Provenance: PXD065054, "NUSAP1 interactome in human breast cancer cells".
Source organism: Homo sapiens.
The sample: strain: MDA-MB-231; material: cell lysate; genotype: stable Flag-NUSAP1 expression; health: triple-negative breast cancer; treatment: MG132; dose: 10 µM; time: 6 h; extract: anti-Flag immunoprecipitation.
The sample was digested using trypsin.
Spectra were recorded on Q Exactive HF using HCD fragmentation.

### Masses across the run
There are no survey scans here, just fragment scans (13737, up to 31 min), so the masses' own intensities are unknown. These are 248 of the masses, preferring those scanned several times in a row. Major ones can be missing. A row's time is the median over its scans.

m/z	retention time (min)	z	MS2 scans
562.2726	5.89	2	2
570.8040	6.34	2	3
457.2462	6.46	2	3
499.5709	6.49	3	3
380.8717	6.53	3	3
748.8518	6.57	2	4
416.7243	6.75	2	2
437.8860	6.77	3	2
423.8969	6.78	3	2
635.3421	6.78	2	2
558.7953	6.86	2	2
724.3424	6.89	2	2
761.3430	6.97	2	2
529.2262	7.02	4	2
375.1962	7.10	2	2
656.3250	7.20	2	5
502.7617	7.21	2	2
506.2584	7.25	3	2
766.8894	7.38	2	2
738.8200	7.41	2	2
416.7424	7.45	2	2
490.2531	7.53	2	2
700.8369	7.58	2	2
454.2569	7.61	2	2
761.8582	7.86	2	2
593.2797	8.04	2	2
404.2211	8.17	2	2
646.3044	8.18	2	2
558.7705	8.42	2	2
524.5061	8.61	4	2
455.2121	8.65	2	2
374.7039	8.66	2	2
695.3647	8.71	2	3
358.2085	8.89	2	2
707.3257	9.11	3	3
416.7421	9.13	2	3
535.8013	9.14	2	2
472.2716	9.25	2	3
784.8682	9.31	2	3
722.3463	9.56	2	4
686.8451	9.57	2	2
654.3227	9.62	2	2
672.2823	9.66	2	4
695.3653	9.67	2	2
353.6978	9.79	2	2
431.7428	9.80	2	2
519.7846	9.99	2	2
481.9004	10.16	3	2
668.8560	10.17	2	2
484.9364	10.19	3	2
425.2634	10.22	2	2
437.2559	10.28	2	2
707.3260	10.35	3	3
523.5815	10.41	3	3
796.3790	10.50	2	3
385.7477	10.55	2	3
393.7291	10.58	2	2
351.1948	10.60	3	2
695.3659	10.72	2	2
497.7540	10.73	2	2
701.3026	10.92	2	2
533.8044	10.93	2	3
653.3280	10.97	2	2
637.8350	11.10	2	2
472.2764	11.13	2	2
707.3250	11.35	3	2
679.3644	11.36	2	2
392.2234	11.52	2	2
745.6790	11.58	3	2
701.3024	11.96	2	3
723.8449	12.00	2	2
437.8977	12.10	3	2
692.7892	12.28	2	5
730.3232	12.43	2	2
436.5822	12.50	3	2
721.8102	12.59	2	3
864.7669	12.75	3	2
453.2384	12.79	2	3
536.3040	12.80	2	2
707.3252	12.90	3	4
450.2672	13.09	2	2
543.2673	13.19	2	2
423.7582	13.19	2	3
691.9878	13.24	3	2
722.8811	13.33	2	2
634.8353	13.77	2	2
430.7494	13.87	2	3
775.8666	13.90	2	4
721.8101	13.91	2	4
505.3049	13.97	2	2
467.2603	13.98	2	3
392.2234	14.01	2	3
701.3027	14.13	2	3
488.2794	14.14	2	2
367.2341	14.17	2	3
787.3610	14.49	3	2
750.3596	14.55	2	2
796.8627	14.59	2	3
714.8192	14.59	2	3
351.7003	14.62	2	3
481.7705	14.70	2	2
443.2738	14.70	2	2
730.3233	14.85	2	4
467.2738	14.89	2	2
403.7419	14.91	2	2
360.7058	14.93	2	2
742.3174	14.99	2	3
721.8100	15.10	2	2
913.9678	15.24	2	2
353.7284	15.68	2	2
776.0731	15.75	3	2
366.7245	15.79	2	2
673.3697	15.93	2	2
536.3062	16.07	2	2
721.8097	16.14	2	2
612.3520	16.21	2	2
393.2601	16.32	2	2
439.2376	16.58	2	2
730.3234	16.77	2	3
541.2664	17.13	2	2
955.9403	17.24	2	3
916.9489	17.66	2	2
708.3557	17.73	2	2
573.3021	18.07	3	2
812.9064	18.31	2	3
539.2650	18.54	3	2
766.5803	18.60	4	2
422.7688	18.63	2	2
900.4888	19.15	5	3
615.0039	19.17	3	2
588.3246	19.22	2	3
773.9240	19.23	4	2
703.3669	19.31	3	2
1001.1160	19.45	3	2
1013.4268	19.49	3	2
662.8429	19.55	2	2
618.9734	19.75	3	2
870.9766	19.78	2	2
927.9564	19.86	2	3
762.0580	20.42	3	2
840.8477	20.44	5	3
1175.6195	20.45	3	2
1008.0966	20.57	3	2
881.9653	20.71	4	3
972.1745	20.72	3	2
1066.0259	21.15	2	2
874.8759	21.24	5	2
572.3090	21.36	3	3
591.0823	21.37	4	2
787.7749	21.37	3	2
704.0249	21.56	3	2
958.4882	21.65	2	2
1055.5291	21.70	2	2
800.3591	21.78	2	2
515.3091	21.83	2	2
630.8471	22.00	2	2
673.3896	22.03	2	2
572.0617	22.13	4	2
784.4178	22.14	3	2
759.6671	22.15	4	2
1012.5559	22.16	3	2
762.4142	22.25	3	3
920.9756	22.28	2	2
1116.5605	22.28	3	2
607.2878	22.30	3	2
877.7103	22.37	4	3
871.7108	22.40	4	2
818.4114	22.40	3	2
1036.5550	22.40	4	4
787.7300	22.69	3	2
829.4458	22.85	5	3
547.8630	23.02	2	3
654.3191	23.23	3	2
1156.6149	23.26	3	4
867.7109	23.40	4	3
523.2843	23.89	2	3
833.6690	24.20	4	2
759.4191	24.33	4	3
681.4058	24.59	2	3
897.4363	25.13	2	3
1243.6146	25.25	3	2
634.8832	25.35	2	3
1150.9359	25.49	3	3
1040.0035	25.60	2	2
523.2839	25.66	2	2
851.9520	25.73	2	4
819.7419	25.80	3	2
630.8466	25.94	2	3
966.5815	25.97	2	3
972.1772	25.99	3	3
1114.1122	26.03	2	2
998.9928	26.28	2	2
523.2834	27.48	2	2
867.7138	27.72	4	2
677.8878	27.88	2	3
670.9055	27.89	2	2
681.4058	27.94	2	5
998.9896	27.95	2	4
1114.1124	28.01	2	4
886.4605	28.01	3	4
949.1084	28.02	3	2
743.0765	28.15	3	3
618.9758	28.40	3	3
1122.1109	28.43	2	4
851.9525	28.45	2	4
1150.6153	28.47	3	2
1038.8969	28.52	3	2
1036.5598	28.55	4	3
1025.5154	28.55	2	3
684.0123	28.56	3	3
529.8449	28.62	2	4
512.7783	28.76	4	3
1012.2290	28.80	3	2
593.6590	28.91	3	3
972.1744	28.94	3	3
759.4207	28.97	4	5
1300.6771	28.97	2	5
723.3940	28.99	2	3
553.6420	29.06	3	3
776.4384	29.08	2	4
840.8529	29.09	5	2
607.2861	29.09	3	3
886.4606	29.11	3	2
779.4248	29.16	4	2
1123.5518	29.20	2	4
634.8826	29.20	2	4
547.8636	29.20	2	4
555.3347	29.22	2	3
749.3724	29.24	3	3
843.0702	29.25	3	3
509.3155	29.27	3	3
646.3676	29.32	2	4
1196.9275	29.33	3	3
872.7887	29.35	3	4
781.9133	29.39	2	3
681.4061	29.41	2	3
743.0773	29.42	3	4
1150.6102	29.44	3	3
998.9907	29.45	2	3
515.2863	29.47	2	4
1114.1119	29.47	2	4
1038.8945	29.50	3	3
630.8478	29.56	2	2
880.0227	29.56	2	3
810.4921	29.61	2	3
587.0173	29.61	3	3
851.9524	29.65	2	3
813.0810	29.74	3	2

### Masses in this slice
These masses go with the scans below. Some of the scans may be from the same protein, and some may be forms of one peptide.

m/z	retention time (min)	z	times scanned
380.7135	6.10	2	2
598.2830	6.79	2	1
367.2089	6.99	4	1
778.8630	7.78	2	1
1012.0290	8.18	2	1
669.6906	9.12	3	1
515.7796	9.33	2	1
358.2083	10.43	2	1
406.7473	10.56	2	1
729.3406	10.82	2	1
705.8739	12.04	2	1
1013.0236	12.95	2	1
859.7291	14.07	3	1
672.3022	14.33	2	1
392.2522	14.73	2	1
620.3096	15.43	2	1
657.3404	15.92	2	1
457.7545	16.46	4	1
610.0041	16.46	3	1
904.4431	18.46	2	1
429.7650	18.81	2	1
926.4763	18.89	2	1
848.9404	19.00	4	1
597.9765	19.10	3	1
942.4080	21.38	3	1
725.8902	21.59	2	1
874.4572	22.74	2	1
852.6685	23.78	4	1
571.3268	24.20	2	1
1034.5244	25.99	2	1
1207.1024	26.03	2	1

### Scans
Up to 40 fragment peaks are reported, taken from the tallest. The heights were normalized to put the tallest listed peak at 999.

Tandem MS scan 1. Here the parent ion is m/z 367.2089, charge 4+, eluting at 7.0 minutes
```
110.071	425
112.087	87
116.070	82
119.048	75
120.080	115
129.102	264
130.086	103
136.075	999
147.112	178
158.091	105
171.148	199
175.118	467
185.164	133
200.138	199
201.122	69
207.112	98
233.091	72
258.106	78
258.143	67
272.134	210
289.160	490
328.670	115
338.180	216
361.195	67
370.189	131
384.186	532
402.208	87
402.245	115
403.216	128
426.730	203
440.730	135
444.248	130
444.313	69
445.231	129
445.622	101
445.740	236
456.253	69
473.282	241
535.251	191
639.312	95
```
Likeliest peptide: NIHHHQILAINR [high]
From: S1 RNA-binding domain-containing protein 1 (SRBD1, Q8N5C6)
Fragment assignments: b6++ at 384.186 | y2+ at 289.160 | y1+ at 175.118 | imm H at 110.071 | y4+ at 473.282 | y2-NH3+ at 272.134 | a2+ at 200.138 | b7++ at 440.730 | y3+ at 402.245 | y1-NH3+ at 158.091 | b5+ at 639.312 | imm R-NH3 at 112.087 | y4-NH3+ at 456.253

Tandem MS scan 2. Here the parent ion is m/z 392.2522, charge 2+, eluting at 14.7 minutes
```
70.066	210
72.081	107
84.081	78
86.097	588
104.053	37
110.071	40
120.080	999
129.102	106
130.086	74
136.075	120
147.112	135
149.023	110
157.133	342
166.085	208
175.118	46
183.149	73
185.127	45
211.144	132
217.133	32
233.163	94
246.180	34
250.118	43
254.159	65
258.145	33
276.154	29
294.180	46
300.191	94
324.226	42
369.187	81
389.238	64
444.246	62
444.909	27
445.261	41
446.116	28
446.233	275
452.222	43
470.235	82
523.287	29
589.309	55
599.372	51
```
Likeliest peptide: no reliable match

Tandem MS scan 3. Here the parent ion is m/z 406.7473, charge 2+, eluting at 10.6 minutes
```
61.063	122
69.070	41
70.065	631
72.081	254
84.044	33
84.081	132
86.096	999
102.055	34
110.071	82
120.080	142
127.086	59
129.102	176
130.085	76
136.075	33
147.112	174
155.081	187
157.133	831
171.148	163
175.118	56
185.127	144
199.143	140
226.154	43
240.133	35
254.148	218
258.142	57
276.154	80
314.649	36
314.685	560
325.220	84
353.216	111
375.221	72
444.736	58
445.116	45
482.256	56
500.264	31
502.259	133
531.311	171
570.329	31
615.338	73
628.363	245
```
Likeliest peptide: AIPGVVEK [high]
From: Exosome RNA helicase MTR4 (MTREX, P42285)
Fragment assignments: imm L/I at 86.096 | a2+ at 157.133 | imm P at 70.065 | y6++ at 314.685 | imm V at 72.081 | y6+ at 628.363 | internal PGV at 254.148 | internal PG at 155.081 | y1-H2O+ at 129.102 | y1+ at 147.112 | y5+ at 531.311 | internal VV-CO at 171.148 | b2+ at 185.127 | internal VV at 199.143 | imm K-NH3 at 84.081 | internal PGVV at 353.216 | y2+ at 276.154 | y1-NH3+ at 130.085 | y3+ at 375.221 | internal PG-CO at 127.086 | y2-H2O+ at 258.142 | internal PGVVE at 482.256 | imm E at 102.055 | imm E-H2O at 84.044

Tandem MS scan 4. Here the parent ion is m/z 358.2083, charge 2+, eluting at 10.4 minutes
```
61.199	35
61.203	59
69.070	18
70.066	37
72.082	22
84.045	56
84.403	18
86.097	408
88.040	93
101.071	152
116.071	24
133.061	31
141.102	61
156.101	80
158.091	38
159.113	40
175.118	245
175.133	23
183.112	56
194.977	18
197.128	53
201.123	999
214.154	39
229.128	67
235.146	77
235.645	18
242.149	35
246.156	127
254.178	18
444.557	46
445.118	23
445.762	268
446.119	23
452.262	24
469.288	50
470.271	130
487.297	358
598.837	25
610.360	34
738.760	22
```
Likeliest peptide: AIVDAAR [low]; DIGAIAR [very low]
Another sequence also explains some of the peaks.
Fragment assignments (top candidate): imm L/I at 86.097 | y1+ at 175.118 | y2+ at 246.156 | imm D at 88.040 | y2-NH3+ at 229.128 | y1-NH3+ at 158.091 | imm V at 72.082

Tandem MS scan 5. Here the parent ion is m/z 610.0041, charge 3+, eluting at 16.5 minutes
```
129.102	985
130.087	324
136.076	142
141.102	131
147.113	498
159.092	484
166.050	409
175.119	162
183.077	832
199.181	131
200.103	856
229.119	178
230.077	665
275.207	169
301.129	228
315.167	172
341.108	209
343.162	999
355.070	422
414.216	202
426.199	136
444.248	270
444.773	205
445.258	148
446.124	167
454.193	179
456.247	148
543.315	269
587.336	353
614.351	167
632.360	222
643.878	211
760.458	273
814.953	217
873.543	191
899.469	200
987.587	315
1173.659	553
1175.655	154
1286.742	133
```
Likeliest peptide: AQNDLIWNIKDELKK [high]
From: Poly [ADP-ribose] polymerase 1 (PARP1, P09874)
Fragment assignments: internal NDL at 343.162 | y1-H2O+ at 129.102 | b2+ at 200.103 | b2-NH3+ at 183.077 | internal ND at 230.077 | y9+ at 1173.659 | y1+ at 147.113 | imm W at 159.092 | y9++ at 587.336 | y1-NH3+ at 130.087 | y8+ at 987.587 | y6+ at 760.458 | internal WN at 301.129 | y5+ at 632.360 | y13++ at 814.953 | y10++ at 643.878 | internal IWN at 414.216 | y7+ at 873.543 | internal DL at 229.119 | y2+ at 275.207 | y5-H2O+ at 614.351 | internal NDLI at 456.247 | y10+ at 1286.742

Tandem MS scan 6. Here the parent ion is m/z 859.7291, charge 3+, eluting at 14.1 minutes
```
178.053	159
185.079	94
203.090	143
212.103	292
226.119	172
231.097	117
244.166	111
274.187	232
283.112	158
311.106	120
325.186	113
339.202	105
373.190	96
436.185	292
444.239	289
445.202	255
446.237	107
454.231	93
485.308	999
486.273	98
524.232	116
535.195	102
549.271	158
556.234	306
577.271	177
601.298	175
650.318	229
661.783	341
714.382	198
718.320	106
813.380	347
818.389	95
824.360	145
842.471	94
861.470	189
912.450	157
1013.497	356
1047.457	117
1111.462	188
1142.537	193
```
Likeliest peptide: M[Oxidation]YSHPLHNDPNLETVYTLC[Carbamidomethyl]EK [high]
From: Exosome RNA helicase MTR4 (MTREX, P42285)
Fragment assignments: y8+ at 1013.497 | y6+ at 813.380 | b11++ at 661.783 | b9++ at 556.234 | internal PN at 212.103 | y3+ at 436.185 | y5+ at 650.318 | y9+ at 1142.537 | b9+ at 1111.462 | internal PLHND at 577.271 | a2+ at 283.112 | y4+ at 549.271 | y7+ at 912.450 | b14-H2O++ at 824.360 | b2+ at 311.106 | b9-CH4SO+ at 1047.457 | internal ET at 231.097 | internal PNL at 325.186 | b12++ at 718.320 | b4+ at 535.195 | b7-CH4SO+ at 818.389 | internal PNLE at 454.231

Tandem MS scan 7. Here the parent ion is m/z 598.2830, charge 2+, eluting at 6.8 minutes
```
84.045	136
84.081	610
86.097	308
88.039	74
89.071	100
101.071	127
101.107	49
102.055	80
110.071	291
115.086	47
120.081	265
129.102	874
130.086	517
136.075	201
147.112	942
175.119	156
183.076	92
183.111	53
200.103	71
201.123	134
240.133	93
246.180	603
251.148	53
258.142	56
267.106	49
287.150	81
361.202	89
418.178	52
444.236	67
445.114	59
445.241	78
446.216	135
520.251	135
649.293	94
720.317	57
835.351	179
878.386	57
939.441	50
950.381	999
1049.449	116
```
Likeliest peptide: FRTDEADDVK [high]
From: Ribosome quality control complex subunit NEMF (NEMF, O60524)
Fragment assignments: b8+ at 950.381 | y1+ at 147.112 | y1-H2O+ at 129.102 | imm K-NH3 at 84.081 | y2+ at 246.180 | y1-NH3+ at 130.086 | imm F at 120.081 | b7+ at 835.351 | imm E-H2O at 84.045 | b4+ at 520.251 | b9+ at 1049.449 | b5+ at 649.293 | y3+ at 361.202 | b2-NH3+ at 287.150 | imm E at 102.055 | imm D at 88.039 | b6+ at 720.317 | b7++ at 418.178 | imm K at 101.107

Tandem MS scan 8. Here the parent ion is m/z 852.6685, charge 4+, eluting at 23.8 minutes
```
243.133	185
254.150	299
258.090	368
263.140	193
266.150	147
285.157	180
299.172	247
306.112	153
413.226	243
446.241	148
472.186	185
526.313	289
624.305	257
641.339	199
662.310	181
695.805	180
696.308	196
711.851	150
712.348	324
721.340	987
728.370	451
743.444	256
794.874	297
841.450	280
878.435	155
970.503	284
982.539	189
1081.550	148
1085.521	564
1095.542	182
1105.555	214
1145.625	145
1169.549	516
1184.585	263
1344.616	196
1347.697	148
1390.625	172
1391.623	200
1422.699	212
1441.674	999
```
Likeliest peptide: TGM[Oxidation]LEELHLEPGVVQGLFPC[Carbamidomethyl]VDELSDIHTR [high]
From: Rho guanine nucleotide exchange factor 2 (ARHGEF2, Q92974)
Fragment assignments: y12+ at 1441.674 | y12++ at 721.340 | y9+ at 1085.521 | b10+ at 1169.549 | y6+ at 728.370 | internal PC[Carbamidomethyl] at 258.090 | internal PGV at 254.150 | y13++ at 794.874 | y4+ at 526.313 | y8+ at 970.503 | y7+ at 841.450 | y10+ at 1184.585 | y5-NH3+ at 624.305 | internal QGL at 299.172 | y3+ at 413.226 | b10-CH4SO+ at 1105.555 | b13+ at 1422.699 | y5+ at 641.339 | y11+ at 1344.616 | internal PC[Carbamidomethyl]VD at 472.186 | internal LE at 243.133 | b12++ at 662.310 | internal VQG at 285.157 | b3+ at 306.112 | b13++ at 711.851 | internal QGLF at 446.241

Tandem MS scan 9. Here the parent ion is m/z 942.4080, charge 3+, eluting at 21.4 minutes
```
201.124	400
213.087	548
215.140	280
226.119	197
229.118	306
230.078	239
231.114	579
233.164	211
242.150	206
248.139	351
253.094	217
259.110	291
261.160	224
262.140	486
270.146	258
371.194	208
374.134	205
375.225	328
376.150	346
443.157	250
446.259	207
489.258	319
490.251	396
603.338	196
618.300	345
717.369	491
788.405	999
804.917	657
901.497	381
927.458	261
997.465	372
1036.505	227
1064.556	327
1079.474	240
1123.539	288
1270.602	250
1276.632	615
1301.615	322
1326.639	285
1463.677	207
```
Likeliest peptide: QFDNYGEEFTMHDTIGC[Propionamide]YLDIDK [low]
From: ATP-dependent RNA helicase DDX1 (DDX1, Q92499), if the peptide is right
Fragment assignments: y2+ at 262.140 | y4+ at 490.251 | y8+ at 997.465 | a2+ at 248.139 | y3+ at 375.225 | b2-NH3+ at 259.110 | y11+ at 1326.639 | y18++ at 1079.474 | y12+ at 1463.677 | b3-NH3+ at 374.134 | y5+ at 603.338

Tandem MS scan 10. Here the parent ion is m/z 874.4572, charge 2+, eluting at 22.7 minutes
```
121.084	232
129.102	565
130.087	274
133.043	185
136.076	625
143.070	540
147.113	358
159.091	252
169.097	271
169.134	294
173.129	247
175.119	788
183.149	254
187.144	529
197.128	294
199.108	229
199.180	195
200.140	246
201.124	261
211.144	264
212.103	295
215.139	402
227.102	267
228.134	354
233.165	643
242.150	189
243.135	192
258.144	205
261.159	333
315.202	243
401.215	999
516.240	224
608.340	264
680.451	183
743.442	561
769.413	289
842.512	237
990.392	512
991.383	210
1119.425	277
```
Likeliest peptide: FLTTC[Carbamidomethyl]YQLLGYLQK [low]
From: Unhealthy ribosome biogenesis protein 2 homolog (URB2, Q14146), if the peptide is right
Fragment assignments: a2+ at 233.165 | imm Y at 136.076 | y1-H2O+ at 129.102 | y1+ at 147.113 | b2+ at 261.159 | y1-NH3+ at 130.087 | y5+ at 608.340 | y2-NH3+ at 258.144 | imm C(cam) at 133.043

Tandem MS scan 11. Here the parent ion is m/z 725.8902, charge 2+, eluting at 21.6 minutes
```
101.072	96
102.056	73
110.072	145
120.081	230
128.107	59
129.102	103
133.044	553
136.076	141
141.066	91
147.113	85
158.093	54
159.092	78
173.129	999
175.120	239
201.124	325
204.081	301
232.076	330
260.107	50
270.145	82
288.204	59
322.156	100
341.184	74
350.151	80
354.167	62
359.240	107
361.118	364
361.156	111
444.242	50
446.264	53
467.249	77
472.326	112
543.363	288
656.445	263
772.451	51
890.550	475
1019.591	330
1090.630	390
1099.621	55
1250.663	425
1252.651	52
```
Likeliest peptide: TVC[Carbamidomethyl]AEYAIALALR [high]
From: Exosome RNA helicase MTR4 (MTREX, P42285)
Fragment assignments: a2+ at 173.129 | imm C(cam) at 133.044 | y8+ at 890.550 | y11+ at 1250.663 | y10+ at 1090.630 | internal C[Carbamidomethyl]AE at 361.118 | internal C[Carbamidomethyl]A at 232.076 | y9+ at 1019.591 | b2+ at 201.124 | internal C[Carbamidomethyl]A-CO at 204.081 | y5+ at 543.363 | y6+ at 656.445 | y1+ at 175.120 | imm Y at 136.076 | y4+ at 472.326 | b3+ at 361.156 | y3+ at 359.240 | imm E at 102.056 | y2+ at 288.204 | y1-NH3+ at 158.093 | internal VC[Carbamidomethyl] at 260.107

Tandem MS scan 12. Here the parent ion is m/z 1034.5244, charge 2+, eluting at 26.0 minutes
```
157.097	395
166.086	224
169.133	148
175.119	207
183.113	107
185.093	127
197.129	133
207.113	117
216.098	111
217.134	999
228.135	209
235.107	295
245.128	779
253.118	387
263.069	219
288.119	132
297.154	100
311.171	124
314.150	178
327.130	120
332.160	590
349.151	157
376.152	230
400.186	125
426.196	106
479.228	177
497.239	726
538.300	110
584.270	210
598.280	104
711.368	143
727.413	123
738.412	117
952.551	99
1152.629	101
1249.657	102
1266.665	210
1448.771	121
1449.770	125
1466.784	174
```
Likeliest peptide: VGASEATLLNMLNISPFSFG [low]
From: Large ribosomal subunit protein uL10 (RPLP0, P05388) (or a close relative), if the peptide is right
Fragment assignments: b6-H2O+ at 497.239 | b2+ at 157.097 | b3+ at 228.135 | b8-H2O+ at 711.368 | b5-H2O+ at 426.196 | b7-H2O+ at 598.280 | b4-H2O+ at 297.154

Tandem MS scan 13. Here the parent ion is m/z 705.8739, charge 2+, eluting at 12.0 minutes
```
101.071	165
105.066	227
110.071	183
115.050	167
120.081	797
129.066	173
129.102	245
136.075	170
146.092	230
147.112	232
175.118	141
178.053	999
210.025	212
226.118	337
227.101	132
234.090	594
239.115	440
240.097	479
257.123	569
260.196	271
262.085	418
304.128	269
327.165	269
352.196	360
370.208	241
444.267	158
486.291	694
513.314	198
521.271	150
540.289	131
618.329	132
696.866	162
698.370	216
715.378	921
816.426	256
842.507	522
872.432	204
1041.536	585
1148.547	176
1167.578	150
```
Likeliest peptide: QQLQLM[Oxidation]QSKYK [fairly high]
From: Epithelial-stromal interaction protein 1 (EPSTI1, Q96J88)
Fragment assignments: y8+ at 1041.536 | b2+ at 257.123 | b2-NH3+ at 240.097 | b2-H2O+ at 239.115 | b3-H2O+ at 352.196 | y1-H2O+ at 129.102 | b3+ at 370.208 | y1+ at 147.112 | imm Y at 136.075 | a1+ at 101.071 | precursor-H2O++ at 696.866 | y8++ at 521.271

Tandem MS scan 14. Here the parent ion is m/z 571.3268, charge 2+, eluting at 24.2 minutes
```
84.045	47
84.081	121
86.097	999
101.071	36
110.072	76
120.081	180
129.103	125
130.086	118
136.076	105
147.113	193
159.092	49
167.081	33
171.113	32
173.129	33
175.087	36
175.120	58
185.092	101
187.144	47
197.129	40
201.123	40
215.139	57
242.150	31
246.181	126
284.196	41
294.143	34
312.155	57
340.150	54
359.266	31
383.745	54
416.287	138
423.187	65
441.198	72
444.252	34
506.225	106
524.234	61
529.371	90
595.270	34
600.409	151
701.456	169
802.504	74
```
Likeliest peptide: [Gln->pyro-Glu]-QDLTTALGLVK [high]
From: Rho guanine nucleotide exchange factor 2 (ARHGEF2, Q92974)
Fragment assignments: imm L/I at 86.097 | y1+ at 147.113 | y7+ at 701.456 | y6+ at 600.409 | y4+ at 416.287 | y2+ at 246.181 | y1-H2O+ at 129.103 | imm K-NH3 at 84.081 | y1-NH3+ at 130.086 | y5+ at 529.371 | y8+ at 802.504 | b4+ at 441.198 | b4-H2O+ at 423.187 | b5-H2O+ at 524.234 | a3+ at 312.155 | internal LT at 215.139 | b3+ at 340.150 | a1+ at 84.045 | internal LT-CO at 187.144 | internal LGL at 284.196 | internal LT-H2O at 197.129 | imm Q at 101.071 | b6-H2O+ at 595.270 | internal LG at 171.113 | y3+ at 359.266 | internal ALG at 242.150

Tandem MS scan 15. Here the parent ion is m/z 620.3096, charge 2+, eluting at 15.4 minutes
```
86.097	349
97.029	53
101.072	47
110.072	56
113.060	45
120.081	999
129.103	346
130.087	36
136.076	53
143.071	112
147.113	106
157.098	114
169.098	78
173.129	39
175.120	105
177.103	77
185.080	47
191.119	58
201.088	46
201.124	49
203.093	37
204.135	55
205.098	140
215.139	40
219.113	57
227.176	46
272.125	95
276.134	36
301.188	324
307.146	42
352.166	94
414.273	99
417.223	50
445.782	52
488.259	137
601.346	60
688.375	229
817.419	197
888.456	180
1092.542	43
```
Likeliest peptide: FGFAESIANQR [high]
From: Exosome complex component RRP45 (EXOSC9, Q06265)
Fragment assignments: imm F at 120.081 | imm L/I at 86.097 | y6+ at 688.375 | y7+ at 817.419 | y8+ at 888.456 | b2+ at 205.098 | y4+ at 488.259 | y1+ at 175.120 | b3+ at 352.166 | a2+ at 177.103 | y5+ at 601.346 | internal FA-CO at 191.119 | internal FA at 219.113 | y3+ at 417.223 | internal SI at 201.124 | imm Q at 101.072 | internal AE at 201.088 | y10+ at 1092.542 | internal SI-CO at 173.129 | internal GFA at 276.134

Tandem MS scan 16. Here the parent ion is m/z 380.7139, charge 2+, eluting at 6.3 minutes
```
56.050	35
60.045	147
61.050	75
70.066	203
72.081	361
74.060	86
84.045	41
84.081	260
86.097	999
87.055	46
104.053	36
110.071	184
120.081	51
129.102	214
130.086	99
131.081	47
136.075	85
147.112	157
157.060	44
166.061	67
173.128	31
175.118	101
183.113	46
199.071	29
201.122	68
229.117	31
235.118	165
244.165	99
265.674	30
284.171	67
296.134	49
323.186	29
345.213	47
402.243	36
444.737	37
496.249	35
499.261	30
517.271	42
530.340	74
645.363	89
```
Likeliest peptide: TLSSQPK [very low]; GETKTPK [very low]
Another sequence also explains some of the peaks.
From: Actin filament-associated protein 1 (AFAP1, Q8N556), if the peptide is right
Fragment assignments (top candidate): imm L/I at 86.097 | imm K-NH3 at 84.081 | y1-H2O+ at 129.102 | imm P at 70.066 | y1+ at 147.112 | imm S at 60.045 | y2+ at 244.165 | y1-NH3+ at 130.086 | a1+ at 74.060 | b5+ at 517.271 | imm Q-NH3 at 84.045

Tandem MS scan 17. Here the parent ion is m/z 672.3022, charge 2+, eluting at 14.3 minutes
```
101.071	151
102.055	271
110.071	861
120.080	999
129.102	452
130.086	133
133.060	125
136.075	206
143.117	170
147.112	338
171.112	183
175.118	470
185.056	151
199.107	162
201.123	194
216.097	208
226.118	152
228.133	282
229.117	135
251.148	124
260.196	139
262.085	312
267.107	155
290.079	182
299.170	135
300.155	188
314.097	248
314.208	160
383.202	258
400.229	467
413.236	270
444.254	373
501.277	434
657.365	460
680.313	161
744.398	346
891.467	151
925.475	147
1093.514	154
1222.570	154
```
Likeliest peptide: unassigned

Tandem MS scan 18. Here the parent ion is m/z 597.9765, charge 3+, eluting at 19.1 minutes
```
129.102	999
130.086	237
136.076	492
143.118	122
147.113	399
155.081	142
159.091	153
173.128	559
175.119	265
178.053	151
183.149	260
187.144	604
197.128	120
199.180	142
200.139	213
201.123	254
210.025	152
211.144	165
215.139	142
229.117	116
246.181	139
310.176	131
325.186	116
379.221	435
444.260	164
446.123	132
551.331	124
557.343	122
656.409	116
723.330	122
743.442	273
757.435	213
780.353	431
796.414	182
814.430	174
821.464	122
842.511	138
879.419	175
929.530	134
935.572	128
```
Likeliest peptide: MLHFLTAVVGSTC[Propionamide]DVK [very low]
From: Ataxin-2-like protein (ATXN2L, Q8WWM7), if the peptide is right
Fragment assignments: y1-H2O+ at 129.102 | y7+ at 780.353 | y1+ at 147.113 | y1-NH3+ at 130.086 | b7-H2O+ at 796.414 | y8+ at 879.419 | b7+ at 814.430 | y2+ at 246.181 | y6+ at 723.330

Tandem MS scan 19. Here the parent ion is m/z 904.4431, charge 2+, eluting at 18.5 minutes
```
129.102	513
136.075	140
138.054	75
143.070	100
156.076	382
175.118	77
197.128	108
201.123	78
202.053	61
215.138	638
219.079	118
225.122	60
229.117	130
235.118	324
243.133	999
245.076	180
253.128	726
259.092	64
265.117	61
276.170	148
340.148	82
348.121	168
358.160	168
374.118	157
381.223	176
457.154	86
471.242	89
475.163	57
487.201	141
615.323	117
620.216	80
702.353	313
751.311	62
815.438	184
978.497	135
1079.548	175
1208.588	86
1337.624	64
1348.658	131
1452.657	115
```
Likeliest peptide: LEIDEETYLSSFKPH [high]
From: Exosome RNA helicase MTR4 (MTREX, P42285)
Fragment assignments: b2+ at 243.133 | y2+ at 253.128 | a2+ at 215.138 | y1+ at 156.076 | y2-H2O+ at 235.118 | y6+ at 702.353 | y7+ at 815.438 | internal DE at 245.076 | y3+ at 381.223 | y9+ at 1079.548 | internal EID at 358.160 | internal DEE at 374.118 | internal FK at 276.170 | internal EIDE at 487.201 | imm Y at 136.075 | y8+ at 978.497 | internal ID at 229.117 | y5+ at 615.323 | y12+ at 1452.657 | b4+ at 471.242 | y10+ at 1208.588 | internal EID-H2O at 340.148 | internal LS at 201.123 | y11+ at 1337.624 | internal EE at 259.092 | internal TY at 265.117 | b2-H2O+ at 225.122 | internal DEET at 475.163

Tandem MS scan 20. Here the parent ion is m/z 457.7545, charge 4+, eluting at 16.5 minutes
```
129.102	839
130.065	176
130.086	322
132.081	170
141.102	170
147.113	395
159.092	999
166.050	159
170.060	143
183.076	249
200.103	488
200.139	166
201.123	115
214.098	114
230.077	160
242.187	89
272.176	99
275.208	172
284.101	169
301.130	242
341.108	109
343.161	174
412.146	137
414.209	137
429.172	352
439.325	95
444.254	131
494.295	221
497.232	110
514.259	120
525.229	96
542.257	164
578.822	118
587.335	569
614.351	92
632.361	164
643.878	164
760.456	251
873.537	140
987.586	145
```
The same neutral mass as scan 5, in a different charge state and at about the same time. Shared peaks include that scan's y1+, y2+, y5+, y6+, y7+, y8+, y9++ and y10++.
Likeliest peptide: AQNDLIWNIKDELKK [high]
From: Poly [ADP-ribose] polymerase 1 (PARP1, P09874)
Fragment assignments: imm W at 159.092 | y1-H2O+ at 129.102 | y9++ at 587.335 | b2+ at 200.103 | y1+ at 147.113 | b4+ at 429.172 | y1-NH3+ at 130.086 | y6+ at 760.456 | b2-NH3+ at 183.076 | internal WN at 301.130 | y8++ at 494.295 | internal NDL at 343.161 | y2+ at 275.208 | y5+ at 632.361 | b5+ at 542.257 | y10++ at 643.878 | internal ND at 230.077 | y8+ at 987.586 | y7+ at 873.537 | b4-NH3+ at 412.146 | a5+ at 514.259 | y9-NH3++ at 578.822 | b5-NH3+ at 525.229 | y5-H2O+ at 614.351 | internal IK at 242.187

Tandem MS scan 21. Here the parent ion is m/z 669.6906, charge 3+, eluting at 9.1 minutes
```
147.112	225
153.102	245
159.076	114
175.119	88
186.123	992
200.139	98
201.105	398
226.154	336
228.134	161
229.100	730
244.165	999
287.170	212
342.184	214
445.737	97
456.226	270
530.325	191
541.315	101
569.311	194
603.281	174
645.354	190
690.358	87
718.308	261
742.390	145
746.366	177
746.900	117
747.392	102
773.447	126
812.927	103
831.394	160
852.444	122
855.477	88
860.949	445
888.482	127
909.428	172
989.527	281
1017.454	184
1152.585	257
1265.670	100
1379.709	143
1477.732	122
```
Likeliest peptide: TGKPMINLYTDKDTGKPK [high]
From: TATA-binding protein-associated factor 2N (TAF15, Q92804)
Fragment assignments: y2+ at 244.165 | internal GK at 186.123 | internal PM at 229.100 | y15++ at 860.949 | internal PM-CO at 201.105 | y2-H2O+ at 226.154 | y9+ at 989.527 | internal PMIN at 456.226 | y10+ at 1152.585 | y1+ at 147.112 | internal PMI at 342.184 | b3+ at 287.170 | internal PMINL at 569.311 | y5+ at 530.325 | y6+ at 645.354 | internal IN at 228.134 | b7+ at 742.390 | y12+ at 1379.709 | y8+ at 888.482 | y7+ at 773.447 | y15-NH3++ at 852.444 | b13+ at 1477.732 | y13++ at 746.900 | b2+ at 159.076 | y11+ at 1265.670 | internal IN-CO at 200.139 | b8+ at 855.477 | y12++ at 690.358

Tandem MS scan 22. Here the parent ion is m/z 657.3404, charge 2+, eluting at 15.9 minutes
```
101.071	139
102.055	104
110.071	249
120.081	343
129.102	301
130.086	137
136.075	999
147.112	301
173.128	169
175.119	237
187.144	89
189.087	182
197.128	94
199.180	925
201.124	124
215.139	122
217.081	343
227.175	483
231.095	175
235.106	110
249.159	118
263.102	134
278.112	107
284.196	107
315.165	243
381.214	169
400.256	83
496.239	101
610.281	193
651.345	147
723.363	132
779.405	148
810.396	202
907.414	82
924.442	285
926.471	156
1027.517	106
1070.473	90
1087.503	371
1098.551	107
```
Likeliest peptide: ILYNSLNDSFK [high]
From: S1 RNA-binding domain-containing protein 1 (SRBD1, Q8N5C6)
Fragment assignments: imm Y at 136.075 | a2+ at 199.180 | b2+ at 227.175 | y9+ at 1087.503 | imm F at 120.081 | y1-H2O+ at 129.102 | y1+ at 147.112 | y8+ at 924.442 | internal NSL at 315.165 | y7+ at 810.396 | y5+ at 610.281 | internal SL-CO at 173.128 | y3+ at 381.214 | y1-NH3+ at 130.086 | y6+ at 723.363 | internal SL at 201.124 | internal SF at 235.106 | internal YN at 278.112 | y4+ at 496.239 | y9-NH3+ at 1070.473 | y8-NH3+ at 907.414
Likely co-fragmented peptide: SEATFQFTVER, charge 2, m/z 657.82; its peaks: y1+ at 175.119 | b2+ at 217.081 | y5+ at 651.345 | y6+ at 779.405 | y7+ at 926.471 | y8+ at 1027.517 | y9+ at 1098.551

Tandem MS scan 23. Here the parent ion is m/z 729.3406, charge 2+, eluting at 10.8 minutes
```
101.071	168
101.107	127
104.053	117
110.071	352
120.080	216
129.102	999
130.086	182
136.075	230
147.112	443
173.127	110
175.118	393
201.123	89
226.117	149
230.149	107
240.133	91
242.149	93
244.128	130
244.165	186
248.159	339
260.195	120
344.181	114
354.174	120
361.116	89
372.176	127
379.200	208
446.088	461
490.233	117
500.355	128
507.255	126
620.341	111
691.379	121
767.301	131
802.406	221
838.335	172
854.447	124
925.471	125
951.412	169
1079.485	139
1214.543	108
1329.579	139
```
Likeliest peptide: KDC[Carbamidomethyl]EAYALQMTK [high]
From: Exosome RNA helicase MTR4 (MTREX, P42285)
Fragment assignments: y1-H2O+ at 129.102 | y1+ at 147.112 | y2+ at 248.159 | imm Y at 136.075 | y3+ at 379.200 | y1-NH3+ at 130.086 | b7+ at 838.335 | b8+ at 951.412 | imm Q at 101.071 | b2-H2O+ at 226.117 | y11+ at 1329.579 | b9+ at 1079.485 | b6+ at 767.301 | b2+ at 244.128 | a1+ at 101.107 | y4+ at 507.255 | y8+ at 925.471 | y7+ at 854.447 | y6+ at 691.379 | imm M at 104.053 | y4-NH3+ at 490.233 | y5+ at 620.341 | y10+ at 1214.543 | y2-H2O+ at 230.149 | internal LQ at 242.149 | internal C[Carbamidomethyl]EA at 361.116

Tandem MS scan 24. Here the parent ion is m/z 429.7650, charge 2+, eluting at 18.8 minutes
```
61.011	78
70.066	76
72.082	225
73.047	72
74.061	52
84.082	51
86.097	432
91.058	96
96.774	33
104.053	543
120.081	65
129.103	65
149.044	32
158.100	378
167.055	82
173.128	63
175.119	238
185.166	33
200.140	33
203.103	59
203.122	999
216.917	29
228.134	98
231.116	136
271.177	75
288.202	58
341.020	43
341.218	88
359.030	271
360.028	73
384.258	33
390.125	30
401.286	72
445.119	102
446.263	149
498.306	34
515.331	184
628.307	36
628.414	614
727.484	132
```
Likeliest peptide: MVLNLLR [high]
From: Exosome RNA helicase MTR4 (MTREX, P42285)
Fragment assignments: a2+ at 203.122 | y5+ at 628.414 | imm M at 104.053 | imm L/I at 86.097 | y1+ at 175.119 | imm V at 72.082 | y4+ at 515.331 | b2+ at 231.116 | y6+ at 727.484 | internal LN at 228.134 | internal LNL at 341.218 | y2-NH3+ at 271.177 | y3+ at 401.286 | y2+ at 288.202 | y4-NH3+ at 498.306 | y3-NH3+ at 384.258 | internal LN-CO at 200.140

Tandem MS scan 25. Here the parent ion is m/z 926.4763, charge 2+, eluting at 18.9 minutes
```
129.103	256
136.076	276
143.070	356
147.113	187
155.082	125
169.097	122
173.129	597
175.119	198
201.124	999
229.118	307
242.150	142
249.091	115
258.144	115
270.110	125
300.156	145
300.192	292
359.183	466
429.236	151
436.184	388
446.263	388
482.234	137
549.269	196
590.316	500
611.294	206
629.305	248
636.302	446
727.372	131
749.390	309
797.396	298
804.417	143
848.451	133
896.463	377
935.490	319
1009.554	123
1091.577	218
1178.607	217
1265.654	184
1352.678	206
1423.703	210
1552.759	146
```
Likeliest peptide: SLVEASSSGVSVLSLC[Carbamidomethyl]EK [high]
From: Proliferation-associated protein 2G4 (PA2G4, Q9UQ80)
Fragment assignments: b2+ at 201.124 | a2+ at 173.129 | y5+ at 636.302 | y3+ at 436.184 | y8+ at 935.490 | y6+ at 749.390 | internal VE at 229.118 | b3+ at 300.192 | y1-H2O+ at 129.103 | y10+ at 1091.577 | y11+ at 1178.607 | y14+ at 1423.703 | y13+ at 1352.678 | y4+ at 549.269 | y1+ at 147.113 | y12+ at 1265.654 | b4+ at 429.236 | y15+ at 1552.759 | internal VEA at 300.156 | y7+ at 848.451 | y2-H2O+ at 258.144

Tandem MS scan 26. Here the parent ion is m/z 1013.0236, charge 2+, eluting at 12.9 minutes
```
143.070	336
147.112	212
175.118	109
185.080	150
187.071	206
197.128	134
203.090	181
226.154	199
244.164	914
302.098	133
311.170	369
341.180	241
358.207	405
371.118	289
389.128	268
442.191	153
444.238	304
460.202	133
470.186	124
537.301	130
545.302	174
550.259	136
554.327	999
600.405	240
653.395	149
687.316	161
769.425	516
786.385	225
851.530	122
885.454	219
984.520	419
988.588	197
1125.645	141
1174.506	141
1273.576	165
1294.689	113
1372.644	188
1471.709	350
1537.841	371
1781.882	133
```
Likeliest peptide: GEDSVPDTVHHVVVPVNPK [high]
From: ATP-dependent RNA helicase DDX1 (DDX1, Q92499)
Fragment assignments: y5+ at 554.327 | y2+ at 244.164 | y14++ at 769.425 | y3+ at 358.207 | y14+ at 1537.841 | internal PVN at 311.170 | b14+ at 1471.709 | b4-H2O+ at 371.118 | b4+ at 389.128 | y3-NH3+ at 341.180 | y1+ at 147.112 | b2+ at 187.071 | y2-H2O+ at 226.154 | y9+ at 988.588 | b13+ at 1372.644 | b12+ at 1273.576 | internal PDTVHH at 687.316 | y6+ at 653.395 | y10+ at 1125.645 | b11+ at 1174.506 | internal PDTVH at 550.259 | internal VP at 197.128 | b17+ at 1781.882 | b3+ at 302.098 | y5-NH3+ at 537.301 | b5-H2O+ at 470.186 | y8+ at 851.530

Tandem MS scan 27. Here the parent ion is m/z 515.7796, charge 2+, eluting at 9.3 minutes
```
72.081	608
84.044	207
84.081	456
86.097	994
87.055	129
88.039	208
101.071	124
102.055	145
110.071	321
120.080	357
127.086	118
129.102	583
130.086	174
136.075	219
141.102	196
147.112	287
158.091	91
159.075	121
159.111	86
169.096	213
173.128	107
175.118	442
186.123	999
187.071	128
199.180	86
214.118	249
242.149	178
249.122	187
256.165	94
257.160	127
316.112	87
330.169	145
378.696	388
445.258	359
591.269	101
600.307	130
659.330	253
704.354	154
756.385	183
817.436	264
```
Likeliest peptide: NVLLNNSEK [high]
From: RNA cytosine C(5)-methyltransferase NSUN2 (NSUN2, Q08J23)
Fragment assignments: a2+ at 186.123 | imm L/I at 86.097 | imm V at 72.081 | y1-H2O+ at 129.102 | imm K-NH3 at 84.081 | y1+ at 147.112 | y7+ at 817.436 | b2+ at 214.118 | imm E-H2O at 84.044 | y1-NH3+ at 130.086 | y6+ at 704.354 | imm E at 102.055 | a1+ at 87.055 | y5+ at 591.269

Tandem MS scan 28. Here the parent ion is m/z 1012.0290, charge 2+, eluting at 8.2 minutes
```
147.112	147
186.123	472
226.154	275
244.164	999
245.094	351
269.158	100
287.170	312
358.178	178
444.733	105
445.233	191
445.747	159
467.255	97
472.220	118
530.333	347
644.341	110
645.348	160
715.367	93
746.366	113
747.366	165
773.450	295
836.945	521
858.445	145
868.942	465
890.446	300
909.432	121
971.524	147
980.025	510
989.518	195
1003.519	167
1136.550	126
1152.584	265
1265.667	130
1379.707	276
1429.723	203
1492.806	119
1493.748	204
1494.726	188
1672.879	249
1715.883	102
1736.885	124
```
Relative to scan 21, the neutral mass is about 15.99 Da heavier. Recurring here: scan 21's y2+, y5+, y6+, y7+, y9+, y10+, y11+ and y12+. Shifted by that mass, divided by the ion's charge: that scan's y15++ to 868.942.
Likeliest peptide: TGKPM[Oxidation]INLYTDKDTGKPK [high]
From: TATA-binding protein-associated factor 2N (TAF15, Q92804)
Fragment assignments: y2+ at 244.164 | y15-CH4SO++ at 836.945 | precursor-CH4SO++ at 980.025 | internal GK at 186.123 | y15++ at 868.942 | internal PM[Oxidation] at 245.094 | y5+ at 530.333 | b3+ at 287.170 | b16++ at 890.446 | y7+ at 773.450 | y12+ at 1379.707 | y2-H2O+ at 226.154 | y10+ at 1152.584 | y15-CH4SO+ at 1672.879 | b13-CH4SO+ at 1429.723 | y9+ at 989.518 | internal PM[Oxidation]I at 358.178 | precursor-NH3++ at 1003.519 | b13++ at 747.366 | y6+ at 645.348 | y1+ at 147.112 | y11+ at 1265.667 | y15+ at 1736.885 | y13+ at 1492.806 | internal PM[Oxidation]IN at 472.220 | b6+ at 644.341 | b16-CH4SO+ at 1715.883 | b3-H2O+ at 269.158 | b5-CH4SO+ at 467.255

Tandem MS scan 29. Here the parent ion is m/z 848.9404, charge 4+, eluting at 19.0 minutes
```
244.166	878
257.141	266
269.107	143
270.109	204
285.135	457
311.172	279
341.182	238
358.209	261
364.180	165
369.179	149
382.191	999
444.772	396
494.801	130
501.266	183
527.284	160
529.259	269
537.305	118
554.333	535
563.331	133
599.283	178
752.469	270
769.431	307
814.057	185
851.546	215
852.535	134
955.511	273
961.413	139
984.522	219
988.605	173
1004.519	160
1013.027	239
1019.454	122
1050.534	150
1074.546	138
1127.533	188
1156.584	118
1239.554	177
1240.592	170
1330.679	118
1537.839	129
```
Compared with scan 26, the neutral mass is about 1367.70 Da heavier. Shared peaks include scan 26's y2+, y3+, y5+, y8+, y9+, y14+ and y14++.
Likeliest peptide: IMHFPTWVDLKGEDSVPDTVHHVVVPVNPK [fairly high]
From: ATP-dependent RNA helicase DDX1 (DDX1, Q92499)
Fragment assignments: b3+ at 382.191 | y2+ at 244.166 | y5+ at 554.333 | internal HF at 285.135 | y14++ at 769.431 | internal PVN at 311.172 | y26+++ at 955.511 | y7+ at 752.469 | b4+ at 529.259 | internal HF-CO at 257.141 | y3+ at 358.209 | y19++ at 1013.027 | y3-NH3+ at 341.182 | y18++ at 984.522 | y8+ at 851.546 | b9+ at 1127.533 | a4+ at 501.266 | internal PTWVD at 599.283 | y9+ at 988.605 | b6++ at 364.180 | y27+++ at 1004.519 | b28+++ at 1050.534 | internal MH at 269.107 | y10++ at 563.331 | y9++ at 494.801 | y14+ at 1537.839 | y5-NH3+ at 537.305

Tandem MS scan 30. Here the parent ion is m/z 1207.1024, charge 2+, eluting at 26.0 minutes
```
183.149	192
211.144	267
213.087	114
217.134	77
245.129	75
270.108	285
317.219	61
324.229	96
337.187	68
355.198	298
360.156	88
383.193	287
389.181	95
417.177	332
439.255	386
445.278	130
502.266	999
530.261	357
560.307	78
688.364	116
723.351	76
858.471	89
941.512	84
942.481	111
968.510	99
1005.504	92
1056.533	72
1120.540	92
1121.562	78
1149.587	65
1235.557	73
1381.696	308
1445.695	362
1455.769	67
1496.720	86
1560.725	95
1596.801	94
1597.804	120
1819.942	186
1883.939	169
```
Likeliest peptide: FPDGIPLLDPIDDM[Oxidation]GIQDQGLK [high]
From: Exosome RNA helicase MTR4 (MTREX, P42285)
Fragment assignments: a5+ at 502.266 | internal PLLD at 439.255 | y13+ at 1445.695 | b5+ at 530.261 | b4+ at 417.177 | y13-CH4SO+ at 1381.696 | internal PDGI at 383.193 | internal PDG at 270.108 | y17-CH4SO+ at 1819.942 | y17+ at 1883.939 | y4+ at 445.278 | y6+ at 688.364 | y17++ at 942.481 | b9+ at 968.510 | internal IPL at 324.229 | a4+ at 389.181 | y14+ at 1560.725 | y9+ at 1005.504 | y10+ at 1120.540 | y8+ at 858.471 | b3+ at 360.156 | y14-CH4SO+ at 1496.720 | y9-CH4SO+ at 941.512 | y5+ at 560.307 | a2+ at 217.134 | y13++ at 723.351 | b2+ at 245.129 | y11+ at 1235.557 | y10-CH4SO+ at 1056.533 | y3+ at 317.219

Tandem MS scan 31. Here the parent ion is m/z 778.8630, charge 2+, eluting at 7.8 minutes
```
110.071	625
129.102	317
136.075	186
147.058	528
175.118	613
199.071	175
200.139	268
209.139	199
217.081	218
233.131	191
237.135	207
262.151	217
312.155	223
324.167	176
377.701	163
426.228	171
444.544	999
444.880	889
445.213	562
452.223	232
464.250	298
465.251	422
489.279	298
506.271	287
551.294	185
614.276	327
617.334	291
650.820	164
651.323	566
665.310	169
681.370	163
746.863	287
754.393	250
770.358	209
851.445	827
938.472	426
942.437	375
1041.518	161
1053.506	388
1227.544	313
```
Likeliest peptide: NISHVHTM[Oxidation]DFSPR [fairly high]
From: U3 small nucleolar RNA-associated protein 18 homolog (UTP18, Q9Y5J1)
Fragment assignments: imm H at 110.071 | y1+ at 175.118 | y8-CH4SO+ at 942.437 | y4+ at 506.271 | precursor-CH4SO++ at 746.863 | a2+ at 200.139 | b4+ at 452.223 | precursor-NH3++ at 770.358 | b5+ at 551.294 | y11++ at 665.310

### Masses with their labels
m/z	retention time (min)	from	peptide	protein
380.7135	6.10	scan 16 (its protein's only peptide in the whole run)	TLSSQPK (only a guess)	AFAP1, if the peptide is right (rests on one peptide)
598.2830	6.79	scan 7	FRTDEADDVK	NEMF
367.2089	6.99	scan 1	NIHHHQILAINR	SRBD1
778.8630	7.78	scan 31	NISHVHTM[Oxidation]DFSPR	UTP18
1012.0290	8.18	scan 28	TGKPM[Oxidation]INLYTDKDTGKPK	TAF15
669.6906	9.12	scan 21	TGKPMINLYTDKDTGKPK	TAF15
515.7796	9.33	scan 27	NVLLNNSEK	NSUN2
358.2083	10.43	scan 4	AIVDAAR (only a guess)	-
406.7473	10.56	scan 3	AIPGVVEK	MTREX
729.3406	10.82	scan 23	KDC[Carbamidomethyl]EAYALQMTK	MTREX
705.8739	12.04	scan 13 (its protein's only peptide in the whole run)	QQLQLM[Oxidation]QSKYK	EPSTI1 (rests on one peptide)
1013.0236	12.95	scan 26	GEDSVPDTVHHVVVPVNPK	DDX1
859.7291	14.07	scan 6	M[Oxidation]YSHPLHNDPNLETVYTLC[Carbamidomethyl]EK	MTREX
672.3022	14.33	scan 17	no label	-
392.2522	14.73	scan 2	no label	-
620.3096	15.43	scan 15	FGFAESIANQR	EXOSC9
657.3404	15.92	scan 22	ILYNSLNDSFK	SRBD1
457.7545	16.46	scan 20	AQNDLIWNIKDELKK	PARP1
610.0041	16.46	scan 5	AQNDLIWNIKDELKK	PARP1
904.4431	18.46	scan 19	LEIDEETYLSSFKPH	MTREX
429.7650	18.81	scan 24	MVLNLLR	MTREX
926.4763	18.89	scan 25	SLVEASSSGVSVLSLC[Carbamidomethyl]EK	PA2G4
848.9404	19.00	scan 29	IMHFPTWVDLKGEDSVPDTVHHVVVPVNPK	DDX1
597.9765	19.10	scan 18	MLHFLTAVVGSTC[Propionamide]DVK (only a guess)	ATXN2L, if the peptide is right
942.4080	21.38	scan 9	QFDNYGEEFTMHDTIGC[Propionamide]YLDIDK (only a guess)	DDX1, if the peptide is right
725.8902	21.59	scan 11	TVC[Carbamidomethyl]AEYAIALALR	MTREX
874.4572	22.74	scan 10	FLTTC[Carbamidomethyl]YQLLGYLQK (uncertain)	URB2, if the peptide is right
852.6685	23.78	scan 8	TGM[Oxidation]LEELHLEPGVVQGLFPC[Carbamidomethyl]VDELSDIHTR	ARHGEF2
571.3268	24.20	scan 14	[Gln->pyro-Glu]-QDLTTALGLVK	ARHGEF2
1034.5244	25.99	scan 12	VGASEATLLNMLNISPFSFG (only a guess)	RPLP0 (or a close relative), if the peptide is right
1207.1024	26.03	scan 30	FPDGIPLLDPIDDM[Oxidation]GIQDQGLK	MTREX

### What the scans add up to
- Scans 1 and 22: 2 peptides of S1 RNA-binding domain-containing protein 1 (SRBD1, Q8N5C6). These scans cover residues 430-441 and 484-494 of its 995 residues.
- Scans 3, 6, 11, 19, 23, 24 and 30: 7 peptides of Exosome RNA helicase MTR4 (MTREX, P42285). These scans cover residues 168-180, 397-408, 569-575, 597-604, 770-791, 804-824 and 951-965 of its 1042 residues.
- Scans 8 and 14: 2 peptides of Rho guanine nucleotide exchange factor 2 (ARHGEF2, Q92974). These scans cover residues 263-292 and 413-423 of its 986 residues.
- Scans 26 and 29: 2 peptides of ATP-dependent RNA helicase DDX1 (DDX1, Q92499). These scans cover residues 422-451 of its 740 residues. Scan 9 may belong here too.